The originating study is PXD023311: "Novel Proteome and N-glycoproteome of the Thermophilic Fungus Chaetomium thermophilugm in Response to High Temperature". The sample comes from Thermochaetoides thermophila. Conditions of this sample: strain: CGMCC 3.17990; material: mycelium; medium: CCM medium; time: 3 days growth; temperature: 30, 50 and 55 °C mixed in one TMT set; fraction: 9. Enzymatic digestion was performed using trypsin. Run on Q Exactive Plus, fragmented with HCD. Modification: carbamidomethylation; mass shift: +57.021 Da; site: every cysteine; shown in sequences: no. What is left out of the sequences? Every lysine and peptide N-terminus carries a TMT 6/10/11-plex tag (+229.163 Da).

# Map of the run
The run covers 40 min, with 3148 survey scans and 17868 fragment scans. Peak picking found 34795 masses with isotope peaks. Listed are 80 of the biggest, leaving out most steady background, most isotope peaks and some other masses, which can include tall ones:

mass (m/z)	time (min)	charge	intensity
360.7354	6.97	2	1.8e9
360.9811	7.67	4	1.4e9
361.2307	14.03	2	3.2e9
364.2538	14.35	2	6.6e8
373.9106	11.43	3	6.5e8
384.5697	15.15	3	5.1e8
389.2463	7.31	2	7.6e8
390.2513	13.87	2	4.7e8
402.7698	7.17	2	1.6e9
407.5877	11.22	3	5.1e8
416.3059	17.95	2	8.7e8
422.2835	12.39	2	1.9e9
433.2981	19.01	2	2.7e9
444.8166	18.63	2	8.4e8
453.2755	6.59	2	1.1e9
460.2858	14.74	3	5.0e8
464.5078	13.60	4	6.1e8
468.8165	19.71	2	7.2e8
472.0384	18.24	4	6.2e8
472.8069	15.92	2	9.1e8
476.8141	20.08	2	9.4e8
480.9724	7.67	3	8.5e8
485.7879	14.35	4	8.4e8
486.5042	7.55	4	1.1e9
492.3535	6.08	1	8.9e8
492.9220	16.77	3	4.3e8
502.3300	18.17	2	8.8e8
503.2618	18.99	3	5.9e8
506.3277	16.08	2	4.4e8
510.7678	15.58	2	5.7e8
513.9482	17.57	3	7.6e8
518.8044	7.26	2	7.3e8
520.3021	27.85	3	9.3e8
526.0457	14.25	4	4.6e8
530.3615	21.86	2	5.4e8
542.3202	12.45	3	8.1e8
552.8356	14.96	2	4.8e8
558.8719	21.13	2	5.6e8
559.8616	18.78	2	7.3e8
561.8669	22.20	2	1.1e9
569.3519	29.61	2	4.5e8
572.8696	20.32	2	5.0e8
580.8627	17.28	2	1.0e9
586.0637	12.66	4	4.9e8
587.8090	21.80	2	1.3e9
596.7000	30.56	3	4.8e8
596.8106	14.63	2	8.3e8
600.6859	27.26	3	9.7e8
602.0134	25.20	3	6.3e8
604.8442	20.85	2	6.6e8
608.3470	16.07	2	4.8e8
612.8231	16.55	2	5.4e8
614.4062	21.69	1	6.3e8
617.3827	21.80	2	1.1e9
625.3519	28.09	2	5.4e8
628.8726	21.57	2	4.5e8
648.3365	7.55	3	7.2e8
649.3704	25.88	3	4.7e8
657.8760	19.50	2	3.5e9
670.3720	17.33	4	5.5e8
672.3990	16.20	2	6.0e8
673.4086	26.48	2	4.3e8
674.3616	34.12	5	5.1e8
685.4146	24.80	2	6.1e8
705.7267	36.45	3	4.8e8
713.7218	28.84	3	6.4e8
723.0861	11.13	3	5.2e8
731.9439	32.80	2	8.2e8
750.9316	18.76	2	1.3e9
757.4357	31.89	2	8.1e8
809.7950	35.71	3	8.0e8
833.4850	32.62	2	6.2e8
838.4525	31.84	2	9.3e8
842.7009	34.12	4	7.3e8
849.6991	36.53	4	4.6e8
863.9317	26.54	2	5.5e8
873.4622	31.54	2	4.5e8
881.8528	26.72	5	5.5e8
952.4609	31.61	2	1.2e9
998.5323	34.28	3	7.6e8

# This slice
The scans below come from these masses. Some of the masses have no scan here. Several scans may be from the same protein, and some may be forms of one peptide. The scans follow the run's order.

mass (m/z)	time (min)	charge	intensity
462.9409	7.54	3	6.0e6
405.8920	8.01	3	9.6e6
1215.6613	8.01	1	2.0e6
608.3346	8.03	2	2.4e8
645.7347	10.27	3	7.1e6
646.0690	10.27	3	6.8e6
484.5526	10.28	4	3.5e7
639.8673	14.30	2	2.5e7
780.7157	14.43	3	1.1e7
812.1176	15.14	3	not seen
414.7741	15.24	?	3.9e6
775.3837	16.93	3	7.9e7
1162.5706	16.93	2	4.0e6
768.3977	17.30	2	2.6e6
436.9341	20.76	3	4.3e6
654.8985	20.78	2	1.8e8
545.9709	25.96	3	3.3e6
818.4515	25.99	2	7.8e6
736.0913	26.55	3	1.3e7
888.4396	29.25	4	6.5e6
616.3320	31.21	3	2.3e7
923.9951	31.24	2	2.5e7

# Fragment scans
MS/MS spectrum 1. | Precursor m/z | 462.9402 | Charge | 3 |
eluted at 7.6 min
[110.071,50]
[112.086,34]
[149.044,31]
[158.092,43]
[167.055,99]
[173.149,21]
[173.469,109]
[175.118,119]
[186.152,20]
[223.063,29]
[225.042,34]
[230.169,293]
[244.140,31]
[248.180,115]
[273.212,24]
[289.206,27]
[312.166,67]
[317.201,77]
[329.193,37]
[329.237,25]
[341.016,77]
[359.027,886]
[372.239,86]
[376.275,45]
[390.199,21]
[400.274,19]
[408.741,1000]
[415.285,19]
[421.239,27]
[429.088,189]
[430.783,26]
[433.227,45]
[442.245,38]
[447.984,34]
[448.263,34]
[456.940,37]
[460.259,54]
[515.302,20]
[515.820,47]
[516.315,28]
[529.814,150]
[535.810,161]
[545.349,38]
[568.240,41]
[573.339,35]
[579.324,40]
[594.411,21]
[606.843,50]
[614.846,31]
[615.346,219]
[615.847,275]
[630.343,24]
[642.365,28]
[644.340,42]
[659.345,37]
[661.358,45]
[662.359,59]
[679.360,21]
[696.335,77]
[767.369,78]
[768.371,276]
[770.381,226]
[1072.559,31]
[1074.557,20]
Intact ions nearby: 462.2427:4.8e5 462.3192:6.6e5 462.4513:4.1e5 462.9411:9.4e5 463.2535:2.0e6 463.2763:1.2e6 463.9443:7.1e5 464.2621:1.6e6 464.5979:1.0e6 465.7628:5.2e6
Possible peptides: {"SPTEGKPGR": 0.60}
Peak assignments: 175.118 = y1 +R, 329.193 = y3 +PG, 372.239 = y5++ +GK, 535.810 = y8++ +PTE, 317.201 = b1 +S, 515.302 = b3 +PT, 644.340 = b4 +E, 529.814 = b6++ +GK, 158.092 = y1-NH3, 312.166 = y3-NH3, 289.206 = a1, 456.940 = p-H2O+++, 112.086 = Imm-R-NH3, 230.169 = tag ion

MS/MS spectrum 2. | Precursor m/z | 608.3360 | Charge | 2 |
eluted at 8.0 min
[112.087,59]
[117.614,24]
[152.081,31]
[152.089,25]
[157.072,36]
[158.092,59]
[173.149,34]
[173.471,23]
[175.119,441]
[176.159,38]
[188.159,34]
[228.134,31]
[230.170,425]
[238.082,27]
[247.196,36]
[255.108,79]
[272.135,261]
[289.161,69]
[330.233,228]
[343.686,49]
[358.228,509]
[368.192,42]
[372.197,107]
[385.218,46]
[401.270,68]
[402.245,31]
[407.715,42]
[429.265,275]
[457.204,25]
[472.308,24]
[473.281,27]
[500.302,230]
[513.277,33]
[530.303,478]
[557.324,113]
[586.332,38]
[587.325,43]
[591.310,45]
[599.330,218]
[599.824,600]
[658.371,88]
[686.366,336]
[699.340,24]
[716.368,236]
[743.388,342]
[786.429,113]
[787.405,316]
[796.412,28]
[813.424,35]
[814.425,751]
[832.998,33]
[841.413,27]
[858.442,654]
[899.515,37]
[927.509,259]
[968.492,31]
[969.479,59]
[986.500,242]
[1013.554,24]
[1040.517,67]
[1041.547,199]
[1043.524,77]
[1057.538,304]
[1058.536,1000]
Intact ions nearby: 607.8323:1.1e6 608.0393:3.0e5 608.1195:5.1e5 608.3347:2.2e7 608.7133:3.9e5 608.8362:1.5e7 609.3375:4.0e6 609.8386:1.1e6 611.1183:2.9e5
Possible peptides: {"QAAGEGAINR": 0.99}
Peak assignments: 175.119 = y1 +R, 289.161 = y2 +N, 402.245 = y3 +I, 473.281 = y4 +A, 530.303 = y5 +G, 716.368 = y7 +GE, 787.405 = y8 +A, 858.442 = y9 +A, 358.228 = b1 +Q, 429.265 = b2 +A, 500.302 = b3 +A, 557.324 = b4 +G, 686.366 = b5 +E, 743.388 = b6 +G, 814.425 = b7 +A, 927.509 = b8 +I, 1041.547 = b9 +N, 158.092 = y1-NH3, 272.135 = y2-NH3, 385.218 = y3-NH3, 513.277 = y5-NH3, 699.340 = y7-NH3, 841.413 = y9-NH3, 796.412 = b7-H2O, 330.233 = a1, 401.270 = a2, 472.308 = a3, 658.371 = a5, 786.429 = a7, 899.515 = a8, 1013.554 = a9, 599.330 = p-H2O++, 599.824 = p-NH3++, 228.134 = internal-IN, 112.087 = Imm-R-NH3, 230.170 = tag ion

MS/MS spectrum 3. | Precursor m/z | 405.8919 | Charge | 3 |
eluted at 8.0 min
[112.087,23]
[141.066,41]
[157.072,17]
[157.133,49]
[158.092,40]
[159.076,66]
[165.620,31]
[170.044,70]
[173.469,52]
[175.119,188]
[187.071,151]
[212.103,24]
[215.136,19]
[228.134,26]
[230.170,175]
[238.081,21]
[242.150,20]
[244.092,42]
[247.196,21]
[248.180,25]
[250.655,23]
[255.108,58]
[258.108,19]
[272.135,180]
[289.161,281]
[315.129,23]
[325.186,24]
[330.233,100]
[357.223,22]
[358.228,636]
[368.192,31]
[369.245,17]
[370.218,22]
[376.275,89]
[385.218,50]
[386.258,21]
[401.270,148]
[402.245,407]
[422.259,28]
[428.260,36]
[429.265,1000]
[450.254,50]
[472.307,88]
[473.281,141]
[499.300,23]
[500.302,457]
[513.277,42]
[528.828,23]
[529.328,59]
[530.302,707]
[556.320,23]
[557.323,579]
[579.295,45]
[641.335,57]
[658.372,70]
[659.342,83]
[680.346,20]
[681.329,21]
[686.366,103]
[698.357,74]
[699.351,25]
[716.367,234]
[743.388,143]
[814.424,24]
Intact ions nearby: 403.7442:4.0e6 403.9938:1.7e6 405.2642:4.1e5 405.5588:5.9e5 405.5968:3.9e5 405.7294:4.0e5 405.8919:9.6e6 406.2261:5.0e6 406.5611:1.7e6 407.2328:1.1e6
Same neutral mass as scan 2, in a different charge state and at about the same time. Recurring here: scan 2's b6, b7, y1, y2, y3, y4, y5 and y7.
Possible peptides: {"QAAGEGAINR": 0.99}
Peak assignments: 175.119 = y1 +R, 289.161 = y2 +N, 402.245 = y3 +I, 473.281 = y4 +A, 530.302 = y5 +G, 659.342 = y6 +E, 716.367 = y7 +G, 358.228 = b1 +Q, 429.265 = b2 +A, 500.302 = b3 +A, 557.323 = b4 +G, 686.366 = b5 +E, 743.388 = b6 +G, 814.424 = b7 +A, 158.092 = y1-NH3, 272.135 = y2-NH3, 385.218 = y3-NH3, 513.277 = y5-NH3, 641.335 = y6-H2O, 698.357 = y7-H2O, 330.233 = a1, 401.270 = a2, 472.307 = a3, 529.328 = a4, 658.372 = a5, 159.076 = internal-GE-CO, 187.071 = internal-GE, 228.134 = internal-IN, 242.150 = internal-GAI, 244.092 = internal-GEG, 258.108 = internal-AGE, 315.129 = internal-AGEG, 112.087 = Imm-R-NH3, 230.170 = tag ion

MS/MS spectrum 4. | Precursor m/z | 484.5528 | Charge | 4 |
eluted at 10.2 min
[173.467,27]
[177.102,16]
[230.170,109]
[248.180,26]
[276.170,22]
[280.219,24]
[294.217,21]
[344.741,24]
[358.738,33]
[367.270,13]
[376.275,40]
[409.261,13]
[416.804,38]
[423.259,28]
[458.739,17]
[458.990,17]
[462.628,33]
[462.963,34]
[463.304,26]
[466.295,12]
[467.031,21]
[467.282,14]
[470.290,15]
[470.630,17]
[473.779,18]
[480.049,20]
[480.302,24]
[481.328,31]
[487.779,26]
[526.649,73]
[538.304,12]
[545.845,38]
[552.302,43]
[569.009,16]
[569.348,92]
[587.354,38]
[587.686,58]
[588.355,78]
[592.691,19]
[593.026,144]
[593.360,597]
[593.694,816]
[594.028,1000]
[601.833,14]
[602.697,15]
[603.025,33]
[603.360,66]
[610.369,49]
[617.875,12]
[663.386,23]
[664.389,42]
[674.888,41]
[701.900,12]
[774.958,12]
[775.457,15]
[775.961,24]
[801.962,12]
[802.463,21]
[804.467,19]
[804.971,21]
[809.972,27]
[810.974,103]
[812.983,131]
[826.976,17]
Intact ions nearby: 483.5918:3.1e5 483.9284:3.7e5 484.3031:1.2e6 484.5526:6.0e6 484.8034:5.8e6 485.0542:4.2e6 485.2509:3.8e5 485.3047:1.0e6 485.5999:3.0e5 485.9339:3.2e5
Possible peptides: {"KEEEEVKK": 0.90}
Peak assignments: 376.275 = y1 +K, 367.270 = y2++ +K, 416.804 = y3++ +V, 481.328 = y4++ +E, 545.845 = y5++ +E, 610.369 = y6++ +E, 674.888 = y7++ +E, 294.217 = b1++ +K, 358.738 = b2++ +E, 423.259 = b3++ +E, 487.779 = b4++ +E, 552.302 = b5++ +E, 601.833 = b6++ +V, 480.049 = p-H2O++++, 230.170 = tag ion, 480.302 = p-H2O++++ isotope

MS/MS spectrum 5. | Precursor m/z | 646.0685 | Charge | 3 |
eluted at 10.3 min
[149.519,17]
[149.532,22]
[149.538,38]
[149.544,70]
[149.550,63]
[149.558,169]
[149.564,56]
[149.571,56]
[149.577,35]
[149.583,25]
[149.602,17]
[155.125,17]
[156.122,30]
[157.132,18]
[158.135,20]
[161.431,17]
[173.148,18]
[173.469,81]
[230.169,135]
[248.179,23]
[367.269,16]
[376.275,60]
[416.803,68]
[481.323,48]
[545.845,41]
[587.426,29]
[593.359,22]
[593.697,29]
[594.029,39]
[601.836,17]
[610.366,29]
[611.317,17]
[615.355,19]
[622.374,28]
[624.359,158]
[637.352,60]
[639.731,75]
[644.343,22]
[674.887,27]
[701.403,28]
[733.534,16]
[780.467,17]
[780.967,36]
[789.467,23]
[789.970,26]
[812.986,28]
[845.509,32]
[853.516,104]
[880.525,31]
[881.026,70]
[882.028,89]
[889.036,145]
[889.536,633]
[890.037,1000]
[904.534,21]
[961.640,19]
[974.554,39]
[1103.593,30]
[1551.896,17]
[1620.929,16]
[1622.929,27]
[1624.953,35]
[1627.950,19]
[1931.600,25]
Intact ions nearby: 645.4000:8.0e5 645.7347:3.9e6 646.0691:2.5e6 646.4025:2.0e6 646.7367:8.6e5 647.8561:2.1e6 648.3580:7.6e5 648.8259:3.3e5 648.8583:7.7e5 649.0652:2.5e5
Possible peptides: {"KEEEEVKK isolated at M+1": 0.90}
Peak assignments: 376.275 = y1 +K, 733.534 = y2 +K, 367.269 = y2++, 416.803 = y3++ +V, 961.640 = y4 +E, 481.323 = y4++, 545.845 = y5++ +E, 610.366 = y6++ +E, 674.887 = y7++ +E, 587.426 = b1 +K, 845.509 = b3 +EE, 974.554 = b4 +E, 1103.593 = b5 +E, 601.836 = b6++ +V, 780.467 = b7++ +K, 639.731 = p-H2O+++, 230.169 = tag ion, 780.967 = b7++ isotope

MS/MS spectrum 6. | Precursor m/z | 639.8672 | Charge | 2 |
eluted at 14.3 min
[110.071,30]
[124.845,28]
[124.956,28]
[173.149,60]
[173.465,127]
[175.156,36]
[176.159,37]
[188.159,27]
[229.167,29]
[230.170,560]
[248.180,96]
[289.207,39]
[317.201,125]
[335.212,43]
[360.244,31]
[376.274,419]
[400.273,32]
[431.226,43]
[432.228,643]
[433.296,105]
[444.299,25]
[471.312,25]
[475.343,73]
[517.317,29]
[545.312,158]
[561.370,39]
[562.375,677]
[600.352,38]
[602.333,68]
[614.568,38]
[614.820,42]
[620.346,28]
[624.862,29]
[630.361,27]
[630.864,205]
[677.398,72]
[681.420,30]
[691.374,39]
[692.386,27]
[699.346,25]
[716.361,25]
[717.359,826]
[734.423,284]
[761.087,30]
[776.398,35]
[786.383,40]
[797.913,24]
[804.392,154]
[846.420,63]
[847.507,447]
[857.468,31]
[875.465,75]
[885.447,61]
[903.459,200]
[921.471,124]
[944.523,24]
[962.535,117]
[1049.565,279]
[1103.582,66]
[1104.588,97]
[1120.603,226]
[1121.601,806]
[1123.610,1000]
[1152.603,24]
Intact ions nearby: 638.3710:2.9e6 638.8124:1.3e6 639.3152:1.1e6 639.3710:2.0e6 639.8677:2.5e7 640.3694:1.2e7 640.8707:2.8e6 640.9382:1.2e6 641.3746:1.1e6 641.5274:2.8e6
Possible peptides: {"SDLGDSVK": 0.99}
Peak assignments: 376.274 = y1 +K, 475.343 = y2 +V, 562.375 = y3 +S, 677.398 = y4 +D, 734.423 = y5 +G, 847.507 = y6 +L, 962.535 = y7 +D, 317.201 = b1 +S, 432.228 = b2 +D, 545.312 = b3 +L, 602.333 = b4 +G, 717.359 = b5 +D, 804.392 = b6 +S, 903.459 = b7 +V, 944.523 = y7-H2O, 699.346 = b5-H2O, 786.383 = b6-H2O, 885.447 = b7-H2O, 289.207 = a1, 517.317 = a3, 776.398 = a6, 875.465 = a7, 630.864 = p-H2O++, 230.170 = tag ion

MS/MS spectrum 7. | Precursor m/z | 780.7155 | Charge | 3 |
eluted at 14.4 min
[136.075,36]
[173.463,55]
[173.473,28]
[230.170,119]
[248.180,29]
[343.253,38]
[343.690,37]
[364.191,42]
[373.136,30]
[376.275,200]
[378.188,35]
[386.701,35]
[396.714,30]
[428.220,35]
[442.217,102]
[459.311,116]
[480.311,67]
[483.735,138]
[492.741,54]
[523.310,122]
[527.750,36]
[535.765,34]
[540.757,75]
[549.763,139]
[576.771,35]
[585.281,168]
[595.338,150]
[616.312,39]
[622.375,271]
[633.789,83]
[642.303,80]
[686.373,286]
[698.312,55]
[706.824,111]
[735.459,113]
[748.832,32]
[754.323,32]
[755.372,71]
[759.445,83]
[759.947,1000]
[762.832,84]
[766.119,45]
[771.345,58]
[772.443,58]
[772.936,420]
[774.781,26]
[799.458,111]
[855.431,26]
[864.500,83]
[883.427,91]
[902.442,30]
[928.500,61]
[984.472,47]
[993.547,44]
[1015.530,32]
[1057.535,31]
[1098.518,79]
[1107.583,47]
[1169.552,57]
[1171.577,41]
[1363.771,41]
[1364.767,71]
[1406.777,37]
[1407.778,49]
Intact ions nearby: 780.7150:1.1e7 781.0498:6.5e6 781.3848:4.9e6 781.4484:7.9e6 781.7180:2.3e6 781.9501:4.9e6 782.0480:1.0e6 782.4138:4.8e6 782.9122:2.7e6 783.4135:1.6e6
Possible peptides: {"IHDCQTNANEEIYM[Oxidation]K": 0.99}
Peak assignments: 376.275 = y1 +K, 523.310 = y2 +M[Oxidation], 686.373 = y3 +Y, 343.690 = y3++, 799.458 = y4 +I, 928.500 = y5 +E, 1057.535 = y6 +E, 1171.577 = y7 +N, 343.253 = b1 +I, 480.311 = b2 +H, 595.338 = b3 +D, 755.372 = b4 +C, 378.188 = b4++, 883.427 = b5 +Q, 442.217 = b5++, 984.472 = b6 +T, 492.741 = b6++, 1098.518 = b7 +N, 549.763 = b7++, 1169.552 = b8 +A, 585.281 = b8++, 642.303 = b9++ +N, 706.824 = b10++ +E, 771.345 = b11++ +E, 459.311 = y2-CH4SO, 622.375 = y3-CH4SO, 735.459 = y4-CH4SO, 864.500 = y5-CH4SO, 993.547 = y6-CH4SO, 1107.583 = y7-CH4SO, 483.735 = b6-H2O++, 540.757 = b7-H2O++, 576.771 = b8-NH3++, 633.789 = b9-NH3++, 698.312 = b10-NH3++, 762.832 = b11-NH3++, 855.431 = a5, 373.136 = internal-NEE, 136.075 = Imm-Y, 230.170 = tag ion

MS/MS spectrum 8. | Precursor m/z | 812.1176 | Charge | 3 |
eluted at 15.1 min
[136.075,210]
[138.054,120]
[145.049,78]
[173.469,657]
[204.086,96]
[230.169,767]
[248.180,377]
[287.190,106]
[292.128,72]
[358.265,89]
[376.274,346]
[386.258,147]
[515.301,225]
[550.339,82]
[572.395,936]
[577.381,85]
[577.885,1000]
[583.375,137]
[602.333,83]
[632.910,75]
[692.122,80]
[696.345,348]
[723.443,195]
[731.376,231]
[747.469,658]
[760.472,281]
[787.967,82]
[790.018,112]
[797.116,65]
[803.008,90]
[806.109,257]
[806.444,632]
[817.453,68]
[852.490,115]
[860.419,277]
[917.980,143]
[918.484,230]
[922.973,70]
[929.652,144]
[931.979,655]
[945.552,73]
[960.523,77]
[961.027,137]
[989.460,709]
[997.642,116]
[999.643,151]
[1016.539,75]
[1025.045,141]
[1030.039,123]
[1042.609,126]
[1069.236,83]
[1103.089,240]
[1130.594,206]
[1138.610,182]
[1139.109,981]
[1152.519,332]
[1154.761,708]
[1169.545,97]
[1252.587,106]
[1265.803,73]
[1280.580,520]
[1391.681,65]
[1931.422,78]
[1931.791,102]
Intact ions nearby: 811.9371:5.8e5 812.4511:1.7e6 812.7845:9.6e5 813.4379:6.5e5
Possible peptides: {"GVESEEEYQPQKPVK": 0.99}
Peak assignments: 376.274 = y1 +K, 572.395 = y3 +PV, 929.652 = y4 +K, 1154.761 = y6 +PQ, 577.885 = y6++, 723.443 = y8++ +YQ, 787.967 = y9++ +E, 852.490 = y10++ +E, 960.523 = y12++ +SE, 1025.045 = y13++ +E, 287.190 = b1 +G, 386.258 = b2 +V, 515.301 = b3 +E, 602.333 = b4 +S, 731.376 = b5 +E, 860.419 = b6 +E, 989.460 = b7 +E, 1152.519 = b8 +Y, 1280.580 = b9 +Q, 931.979 = b12++ +PQK, 1030.039 = b14++ +PV, 1265.803 = y7-NH3, 1016.539 = y13-NH3++, 922.973 = b12-H2O++, 358.265 = a2, 1252.587 = a9, 806.109 = p-H2O+++, 806.444 = p-NH3+++, 292.128 = internal-YQ, 583.375 = internal-PQK, 136.075 = Imm-Y, 230.169 = tag ion, 961.027 = y12++ isotope

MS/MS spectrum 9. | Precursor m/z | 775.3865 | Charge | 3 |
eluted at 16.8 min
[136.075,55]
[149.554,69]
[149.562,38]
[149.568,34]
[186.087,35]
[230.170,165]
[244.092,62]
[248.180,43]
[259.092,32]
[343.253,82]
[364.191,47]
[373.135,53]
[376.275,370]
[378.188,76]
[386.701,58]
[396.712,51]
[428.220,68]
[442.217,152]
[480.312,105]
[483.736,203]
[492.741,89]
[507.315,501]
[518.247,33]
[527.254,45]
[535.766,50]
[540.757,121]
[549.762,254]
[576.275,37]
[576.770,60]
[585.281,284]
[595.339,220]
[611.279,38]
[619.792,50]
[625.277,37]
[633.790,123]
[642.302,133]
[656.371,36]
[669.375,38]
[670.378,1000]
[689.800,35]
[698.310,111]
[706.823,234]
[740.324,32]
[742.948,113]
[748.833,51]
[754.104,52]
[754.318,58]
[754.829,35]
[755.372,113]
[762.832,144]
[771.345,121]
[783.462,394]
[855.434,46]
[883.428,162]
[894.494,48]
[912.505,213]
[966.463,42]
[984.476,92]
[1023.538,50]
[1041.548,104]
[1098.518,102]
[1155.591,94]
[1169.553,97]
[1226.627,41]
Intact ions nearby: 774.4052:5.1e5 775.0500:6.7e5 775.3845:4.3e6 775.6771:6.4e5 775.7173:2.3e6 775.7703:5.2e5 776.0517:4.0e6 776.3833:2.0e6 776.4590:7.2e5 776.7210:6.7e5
Against scan 7, this peptide measures about 15.99 Da lighter. Shared peaks include scan 7's b7, b7++, b8, b8++, b9++, b10++, b11++ and y1. Shifted by that mass: that scan's y2 to 507.315, y3 to 670.378, y4 to 783.462, y5 to 912.505, y6 to 1041.548.
Possible peptides: {"IHDCQTNANEEIYMK": 0.99}
Peak assignments: 376.275 = y1 +K, 507.315 = y2 +M, 670.378 = y3 +Y, 783.462 = y4 +I, 912.505 = y5 +E, 1041.548 = y6 +E, 1155.591 = y7 +N, 1226.627 = y8 +A, 343.253 = b1 +I, 480.312 = b2 +H, 595.339 = b3 +D, 755.372 = b4 +C, 378.188 = b4++, 883.428 = b5 +Q, 442.217 = b5++, 984.476 = b6 +T, 492.741 = b6++, 1098.518 = b7 +N, 549.762 = b7++, 1169.553 = b8 +A, 585.281 = b8++, 642.302 = b9++ +N, 706.823 = b10++ +E, 771.345 = b11++ +E, 894.494 = y5-H2O, 1023.538 = y6-H2O, 966.463 = b6-H2O, 483.736 = b6-H2O++, 540.757 = b7-H2O++, 576.275 = b8-H2O++, 576.770 = b8-NH3++, 633.790 = b9-NH3++, 698.310 = b10-NH3++, 762.832 = b11-NH3++, 855.434 = a5, 186.087 = internal-NA, 244.092 = internal-NE, 259.092 = internal-EE, 373.135 = internal-NEE, 136.075 = Imm-Y, 230.170 = tag ion

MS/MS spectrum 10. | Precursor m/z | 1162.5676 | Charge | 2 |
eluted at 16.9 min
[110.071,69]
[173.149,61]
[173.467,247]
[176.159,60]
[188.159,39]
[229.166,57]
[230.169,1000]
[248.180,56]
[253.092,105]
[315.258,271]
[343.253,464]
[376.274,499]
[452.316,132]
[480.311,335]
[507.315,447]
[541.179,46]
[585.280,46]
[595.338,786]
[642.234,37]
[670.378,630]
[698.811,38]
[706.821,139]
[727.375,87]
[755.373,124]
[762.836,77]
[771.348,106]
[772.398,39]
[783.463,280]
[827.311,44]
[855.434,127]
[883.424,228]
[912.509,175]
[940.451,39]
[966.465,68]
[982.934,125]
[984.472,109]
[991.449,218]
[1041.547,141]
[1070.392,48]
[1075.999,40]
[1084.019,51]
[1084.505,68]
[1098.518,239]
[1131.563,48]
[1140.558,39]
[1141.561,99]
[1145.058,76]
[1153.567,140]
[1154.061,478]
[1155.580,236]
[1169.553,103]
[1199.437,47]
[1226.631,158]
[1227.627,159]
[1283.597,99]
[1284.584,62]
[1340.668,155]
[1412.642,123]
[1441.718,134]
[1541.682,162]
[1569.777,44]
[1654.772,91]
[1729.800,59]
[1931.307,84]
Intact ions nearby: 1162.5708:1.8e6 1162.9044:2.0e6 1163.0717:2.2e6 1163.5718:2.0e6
Same neutral mass as scan 9, at another charge and at about the same time. The peaks in common include scan 9's y1, y2, y3, y4, y5, y6, y7 and y8.
Possible peptides: {"IHDCQTNANEEIYMK": 0.99}
Peak assignments: 376.274 = y1 +K, 507.315 = y2 +M, 670.378 = y3 +Y, 783.463 = y4 +I, 912.509 = y5 +E, 1041.547 = y6 +E, 1155.580 = y7 +N, 1226.631 = y8 +A, 1340.668 = y9 +N, 1441.718 = y10 +T, 1569.777 = y11 +Q, 1729.800 = y12 +C, 991.449 = y14++ +HD, 343.253 = b1 +I, 480.311 = b2 +H, 595.338 = b3 +D, 755.373 = b4 +C, 883.424 = b5 +Q, 984.472 = b6 +T, 1098.518 = b7 +N, 1169.553 = b8 +A, 585.280 = b8++, 1283.597 = b9 +N, 1412.642 = b10 +E, 706.821 = b10++, 1541.682 = b11 +E, 771.348 = b11++, 1654.772 = b12 +I, 982.934 = y14-NH3++, 966.465 = b6-H2O, 762.836 = b11-NH3++, 315.258 = a1, 452.316 = a2, 727.375 = a4, 855.434 = a5, 1141.561 = a8, 1153.567 = p-H2O++, 1154.061 = p-NH3++, 253.092 = internal-HD, 541.179 = internal-HDCQ, 110.071 = Imm-H, 230.169 = tag ion, 1227.627 = y8 isotope

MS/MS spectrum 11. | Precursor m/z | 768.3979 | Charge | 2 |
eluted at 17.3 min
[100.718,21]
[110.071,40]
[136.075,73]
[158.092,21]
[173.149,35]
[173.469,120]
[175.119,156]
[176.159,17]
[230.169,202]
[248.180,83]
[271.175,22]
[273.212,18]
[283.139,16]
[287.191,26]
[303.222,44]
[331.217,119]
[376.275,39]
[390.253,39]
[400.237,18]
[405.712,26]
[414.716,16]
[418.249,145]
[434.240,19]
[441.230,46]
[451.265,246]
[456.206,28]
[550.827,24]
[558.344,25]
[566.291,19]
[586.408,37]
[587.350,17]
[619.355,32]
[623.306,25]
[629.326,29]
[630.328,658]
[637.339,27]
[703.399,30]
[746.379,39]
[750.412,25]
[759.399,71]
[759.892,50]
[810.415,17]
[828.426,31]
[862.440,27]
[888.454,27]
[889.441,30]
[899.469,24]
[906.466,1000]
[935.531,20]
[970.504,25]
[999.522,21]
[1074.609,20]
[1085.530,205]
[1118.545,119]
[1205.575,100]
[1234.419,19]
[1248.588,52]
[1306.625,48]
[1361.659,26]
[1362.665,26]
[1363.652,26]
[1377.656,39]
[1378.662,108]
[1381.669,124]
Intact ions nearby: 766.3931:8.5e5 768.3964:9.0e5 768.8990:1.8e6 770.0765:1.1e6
Possible peptides: {"TSPDPTAADYIR": 0.99}
Peak assignments: 175.119 = y1 +R, 451.265 = y3 +YI, 566.291 = y4 +D, 906.466 = y8, 1118.545 = y10 +PD, 1205.575 = y11 +S, 331.217 = b1 +T, 418.249 = b2 +S, 630.328 = b4 +PD, 828.426 = b6 +PT, 899.469 = b7 +A, 970.504 = b8 +A, 1085.530 = b9 +D, 1248.588 = b10 +Y, 158.092 = y1-NH3, 271.175 = y2-NH3, 434.240 = y3-NH3, 888.454 = y8-H2O, 889.441 = y8-NH3, 400.237 = b2-H2O, 810.415 = b6-H2O, 303.222 = a1, 390.253 = a2, 456.206 = internal-PTAAD, 136.075 = Imm-Y, 230.169 = tag ion

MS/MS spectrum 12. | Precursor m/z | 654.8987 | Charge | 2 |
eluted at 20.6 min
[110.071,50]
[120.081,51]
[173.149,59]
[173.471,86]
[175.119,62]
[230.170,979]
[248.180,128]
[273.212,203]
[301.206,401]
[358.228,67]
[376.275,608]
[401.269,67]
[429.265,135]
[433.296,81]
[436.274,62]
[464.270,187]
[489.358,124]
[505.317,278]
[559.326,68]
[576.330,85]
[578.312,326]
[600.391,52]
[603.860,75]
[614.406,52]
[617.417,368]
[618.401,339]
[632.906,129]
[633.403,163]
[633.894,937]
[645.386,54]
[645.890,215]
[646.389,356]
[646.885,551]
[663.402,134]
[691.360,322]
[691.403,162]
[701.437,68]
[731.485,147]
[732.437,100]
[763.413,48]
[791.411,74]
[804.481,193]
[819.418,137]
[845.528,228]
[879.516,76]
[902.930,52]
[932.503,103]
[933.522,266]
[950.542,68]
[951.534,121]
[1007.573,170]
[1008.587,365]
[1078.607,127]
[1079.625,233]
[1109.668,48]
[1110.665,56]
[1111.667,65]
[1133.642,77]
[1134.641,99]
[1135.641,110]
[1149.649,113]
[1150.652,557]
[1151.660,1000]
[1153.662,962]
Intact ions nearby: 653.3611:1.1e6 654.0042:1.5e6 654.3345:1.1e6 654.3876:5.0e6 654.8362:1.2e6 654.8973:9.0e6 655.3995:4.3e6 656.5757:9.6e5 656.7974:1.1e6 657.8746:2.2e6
Possible peptides: {"AYNIIEK": 0.99}
Peak assignments: 376.275 = y1 +K, 505.317 = y2 +E, 618.401 = y3 +I, 731.485 = y4 +I, 845.528 = y5 +N, 1008.587 = y6 +Y, 301.206 = b1 +A, 464.270 = b2 +Y, 578.312 = b3 +N, 804.481 = b5 +II, 933.522 = b6 +E, 600.391 = y3-H2O, 273.212 = a1, 436.274 = a2, 645.890 = p-H2O++, 646.389 = p-NH3++, 230.170 = tag ion, 646.885 = p-NH3++ isotope

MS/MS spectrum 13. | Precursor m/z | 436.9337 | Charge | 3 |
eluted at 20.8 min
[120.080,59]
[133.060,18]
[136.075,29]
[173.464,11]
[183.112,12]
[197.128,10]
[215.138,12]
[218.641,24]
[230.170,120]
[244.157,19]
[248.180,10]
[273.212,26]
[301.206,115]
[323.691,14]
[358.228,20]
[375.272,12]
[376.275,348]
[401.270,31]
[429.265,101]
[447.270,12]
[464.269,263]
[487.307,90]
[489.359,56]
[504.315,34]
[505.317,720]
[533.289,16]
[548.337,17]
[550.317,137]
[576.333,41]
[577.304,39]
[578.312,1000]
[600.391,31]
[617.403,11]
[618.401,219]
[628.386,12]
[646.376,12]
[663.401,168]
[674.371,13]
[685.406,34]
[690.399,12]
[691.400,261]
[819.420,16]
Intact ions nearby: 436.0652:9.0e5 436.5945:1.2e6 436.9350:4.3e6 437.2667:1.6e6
Same neutral mass as scan 12, in a different charge state and at about the same time. The peaks in common include that scan's b1, b2, b3, y1, y2 and y3.
Possible peptides: {"AYNIIEK": 0.99}
Peak assignments: 376.275 = y1 +K, 505.317 = y2 +E, 618.401 = y3 +I, 301.206 = b1 +A, 464.269 = b2 +Y, 578.312 = b3 +N, 691.400 = b4 +I, 487.307 = y2-H2O, 244.157 = y2-H2O++, 600.391 = y3-H2O, 674.371 = b4-NH3, 273.212 = a1, 550.317 = a3, 663.401 = a4, 136.075 = Imm-Y, 230.170 = tag ion

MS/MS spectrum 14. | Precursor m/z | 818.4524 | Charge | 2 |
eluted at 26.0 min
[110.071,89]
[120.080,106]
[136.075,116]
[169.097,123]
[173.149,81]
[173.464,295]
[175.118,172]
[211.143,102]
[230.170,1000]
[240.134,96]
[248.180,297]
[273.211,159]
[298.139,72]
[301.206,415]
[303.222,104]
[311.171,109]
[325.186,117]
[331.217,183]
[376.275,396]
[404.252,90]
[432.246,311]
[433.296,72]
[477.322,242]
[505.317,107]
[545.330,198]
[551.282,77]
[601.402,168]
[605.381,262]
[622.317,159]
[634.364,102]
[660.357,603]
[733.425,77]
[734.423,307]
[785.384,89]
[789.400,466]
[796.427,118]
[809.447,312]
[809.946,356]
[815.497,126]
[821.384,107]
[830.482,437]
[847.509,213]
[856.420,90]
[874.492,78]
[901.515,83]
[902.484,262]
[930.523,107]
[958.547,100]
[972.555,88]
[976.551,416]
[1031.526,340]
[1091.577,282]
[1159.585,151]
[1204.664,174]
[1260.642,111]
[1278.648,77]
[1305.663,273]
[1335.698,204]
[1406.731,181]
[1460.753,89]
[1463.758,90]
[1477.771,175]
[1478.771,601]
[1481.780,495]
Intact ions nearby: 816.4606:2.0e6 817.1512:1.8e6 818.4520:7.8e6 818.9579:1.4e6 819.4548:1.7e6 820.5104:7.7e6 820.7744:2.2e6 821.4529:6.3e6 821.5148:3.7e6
Possible peptides: {"AMLDEIEQTK": 0.99}
Peak assignments: 376.275 = y1 +K, 477.322 = y2 +T, 605.381 = y3 +Q, 734.423 = y4 +E, 847.509 = y5 +I, 976.551 = y6 +E, 1091.577 = y7 +D, 1204.664 = y8 +L, 1335.698 = y9 +M, 301.206 = b1 +A, 432.246 = b2 +M, 545.330 = b3 +L, 660.357 = b4 +D, 789.400 = b5 +E, 902.484 = b6 +I, 1031.526 = b7 +E, 1159.585 = b8 +Q, 1260.642 = b9 +T, 830.482 = y5-NH3, 958.547 = y6-H2O, 273.211 = a1, 404.252 = a2, 874.492 = a6, 809.447 = p-H2O++, 809.946 = p-NH3++, 230.170 = tag ion

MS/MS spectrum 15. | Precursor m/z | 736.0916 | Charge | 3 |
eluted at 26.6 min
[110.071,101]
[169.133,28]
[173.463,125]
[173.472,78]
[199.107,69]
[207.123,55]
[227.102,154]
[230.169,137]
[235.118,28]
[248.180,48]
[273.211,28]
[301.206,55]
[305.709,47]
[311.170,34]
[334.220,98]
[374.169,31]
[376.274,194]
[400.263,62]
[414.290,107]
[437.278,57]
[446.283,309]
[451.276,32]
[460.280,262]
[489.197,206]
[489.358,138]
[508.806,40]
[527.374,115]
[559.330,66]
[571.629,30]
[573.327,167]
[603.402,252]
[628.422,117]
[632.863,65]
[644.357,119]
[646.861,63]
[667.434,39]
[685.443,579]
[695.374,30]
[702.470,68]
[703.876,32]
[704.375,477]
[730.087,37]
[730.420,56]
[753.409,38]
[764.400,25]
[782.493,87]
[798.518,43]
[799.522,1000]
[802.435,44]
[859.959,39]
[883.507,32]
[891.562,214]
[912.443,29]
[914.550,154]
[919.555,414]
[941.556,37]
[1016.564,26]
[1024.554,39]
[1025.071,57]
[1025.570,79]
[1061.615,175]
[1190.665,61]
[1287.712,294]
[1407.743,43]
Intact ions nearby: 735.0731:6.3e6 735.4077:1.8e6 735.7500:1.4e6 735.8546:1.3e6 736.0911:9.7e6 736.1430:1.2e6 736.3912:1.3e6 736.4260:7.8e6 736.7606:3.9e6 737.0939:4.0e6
Possible peptides: {"AILTGPHPEFDPVNLK": 0.99}
Peak assignments: 376.274 = y1 +K, 489.358 = y2 +L, 603.402 = y3 +N, 702.470 = y4 +V, 799.522 = y5 +P, 400.263 = y5++, 914.550 = y6 +D, 1061.615 = y7 +F, 1190.665 = y8 +E, 1287.712 = y9 +P, 644.357 = y9++, 301.206 = b1 +A, 414.290 = b2 +I, 527.374 = b3 +L, 628.422 = b4 +T, 685.443 = b5 +G, 782.493 = b6 +P, 919.555 = b7 +H, 460.280 = b7++, 508.806 = b8++ +P, 573.327 = b9++ +E, 646.861 = b10++ +F, 1407.743 = b11 +D, 704.375 = b11++, 802.435 = b13++ +PV, 667.434 = b5-H2O, 451.276 = b7-H2O++, 695.374 = b11-H2O++, 273.211 = a1, 891.562 = a7, 730.087 = p-H2O+++, 730.420 = p-NH3+++, 199.107 = internal-PE-CO, 207.123 = internal-PH-CO, 227.102 = internal-PE, 235.118 = internal-PH, 311.170 = internal-PVN, 374.169 = internal-PEF, 489.197 = internal-PEFD, 110.071 = Imm-H, 230.169 = tag ion

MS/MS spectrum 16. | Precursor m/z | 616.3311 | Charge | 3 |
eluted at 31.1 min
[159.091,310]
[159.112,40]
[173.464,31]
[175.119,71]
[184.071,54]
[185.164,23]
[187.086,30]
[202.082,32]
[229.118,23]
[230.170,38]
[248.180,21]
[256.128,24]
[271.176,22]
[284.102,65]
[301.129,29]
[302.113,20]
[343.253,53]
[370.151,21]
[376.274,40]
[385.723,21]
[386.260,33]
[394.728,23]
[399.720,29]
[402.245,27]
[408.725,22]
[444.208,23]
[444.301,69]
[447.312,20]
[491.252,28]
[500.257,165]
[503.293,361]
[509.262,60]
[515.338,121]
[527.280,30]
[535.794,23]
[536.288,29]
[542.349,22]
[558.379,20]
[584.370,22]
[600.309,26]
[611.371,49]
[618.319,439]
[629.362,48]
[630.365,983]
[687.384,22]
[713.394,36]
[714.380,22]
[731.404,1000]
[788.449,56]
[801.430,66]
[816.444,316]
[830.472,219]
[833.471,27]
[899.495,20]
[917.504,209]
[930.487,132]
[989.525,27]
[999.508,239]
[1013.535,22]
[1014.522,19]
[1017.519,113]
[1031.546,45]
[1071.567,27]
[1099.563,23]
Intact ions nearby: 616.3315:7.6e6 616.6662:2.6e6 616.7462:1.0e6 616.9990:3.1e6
Possible peptides: {"LTADWNSVIDTNLR": 0.99}
Peak assignments: 175.119 = y1 +R, 402.245 = y3 +NL, 503.293 = y4 +T, 618.319 = y5 +D, 731.404 = y6 +I, 830.472 = y7 +V, 917.504 = y8 +S, 1031.546 = y9 +N, 343.253 = b1 +L, 444.301 = b2 +T, 515.338 = b3 +A, 630.365 = b4 +D, 816.444 = b5 +W, 930.487 = b6 +N, 1017.519 = b7 +S, 271.176 = y2-NH3, 600.309 = y5-H2O, 713.394 = y6-H2O, 714.380 = y6-NH3, 899.495 = y8-H2O, 1013.535 = y9-H2O, 1014.522 = y9-NH3, 999.508 = b7-H2O, 1099.563 = b8-NH3, 788.449 = a5, 989.525 = a7, 184.071 = internal-NS-H2O, 202.082 = internal-NS, 229.118 = internal-ID, 301.129 = internal-WN, 302.113 = internal-DW, 444.208 = internal-IDTN, 159.091 = Imm-W, 230.170 = tag ion

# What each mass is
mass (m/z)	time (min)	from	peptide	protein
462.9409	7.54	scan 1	SPTEGKPGR (uncertain)	Delta 8-(E)-sphingolipid desaturase (G0SB19), if the peptide is right
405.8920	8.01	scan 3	QAAGEGAINR	Importin subunit alpha (G0SDT2)
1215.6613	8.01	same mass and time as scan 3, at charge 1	QAAGEGAINR	Importin subunit alpha (G0SDT2)
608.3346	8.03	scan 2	QAAGEGAINR	Importin subunit alpha (G0SDT2)
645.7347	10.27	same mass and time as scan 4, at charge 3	KEEEEVKK	MICOS complex subunit MIC60 (G0SHY5)
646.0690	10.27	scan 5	KEEEEVKK isolated at M+1	MICOS complex subunit MIC60 (G0SHY5)
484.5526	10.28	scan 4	KEEEEVKK	MICOS complex subunit MIC60 (G0SHY5)
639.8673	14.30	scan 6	SDLGDSVK	MICOS complex subunit MIC60 (G0SHY5)
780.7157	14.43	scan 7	IHDCQTNANEEIYM[Oxidation]K	Importin subunit alpha (G0SDT2)
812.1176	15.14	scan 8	GVESEEEYQPQKPVK	Delta 8-(E)-sphingolipid desaturase (G0SB19)
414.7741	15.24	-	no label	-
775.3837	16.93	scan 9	IHDCQTNANEEIYMK	Importin subunit alpha (G0SDT2)
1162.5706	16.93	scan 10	IHDCQTNANEEIYMK	Importin subunit alpha (G0SDT2)
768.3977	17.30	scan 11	TSPDPTAADYIR	BPL/LPL catalytic domain-containing protein (G0S959)
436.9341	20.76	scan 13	AYNIIEK	Importin subunit alpha (G0SDT2)
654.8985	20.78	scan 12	AYNIIEK	Importin subunit alpha (G0SDT2)
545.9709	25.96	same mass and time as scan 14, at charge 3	AMLDEIEQTK	BPL/LPL catalytic domain-containing protein (G0S959)
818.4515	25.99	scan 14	AMLDEIEQTK	BPL/LPL catalytic domain-containing protein (G0S959)
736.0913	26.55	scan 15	AILTGPHPEFDPVNLK	BPL/LPL catalytic domain-containing protein (G0S959)
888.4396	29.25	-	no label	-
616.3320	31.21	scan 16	LTADWNSVIDTNLR	MICOS complex subunit MIC60 (G0SHY5)
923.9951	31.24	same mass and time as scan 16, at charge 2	LTADWNSVIDTNLR	MICOS complex subunit MIC60 (G0SHY5)

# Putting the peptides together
- Scans 2, 3, 7, 9, 10, 12 and 13: 3 peptides of Importin subunit alpha (CTHT_0052900, G0SDT2, Chaetomium thermophilum). These scans cover residues 458-467 and 481-502 of its 545 residues.
- Scans 4, 5, 6 and 16: 3 peptides of MICOS complex subunit MIC60 (CTHT_0073820, G0SHY5, Chaetomium thermophilum). These scans cover residues 178-185, 287-294 and 493-506 of its 693 residues.
- Scans 11, 14 and 15: 3 peptides of BPL/LPL catalytic domain-containing protein (CTHT_0044660, G0S959, Chaetomium thermophilum). These scans cover residues 220-235, 339-348 and 355-366 of its 693 residues.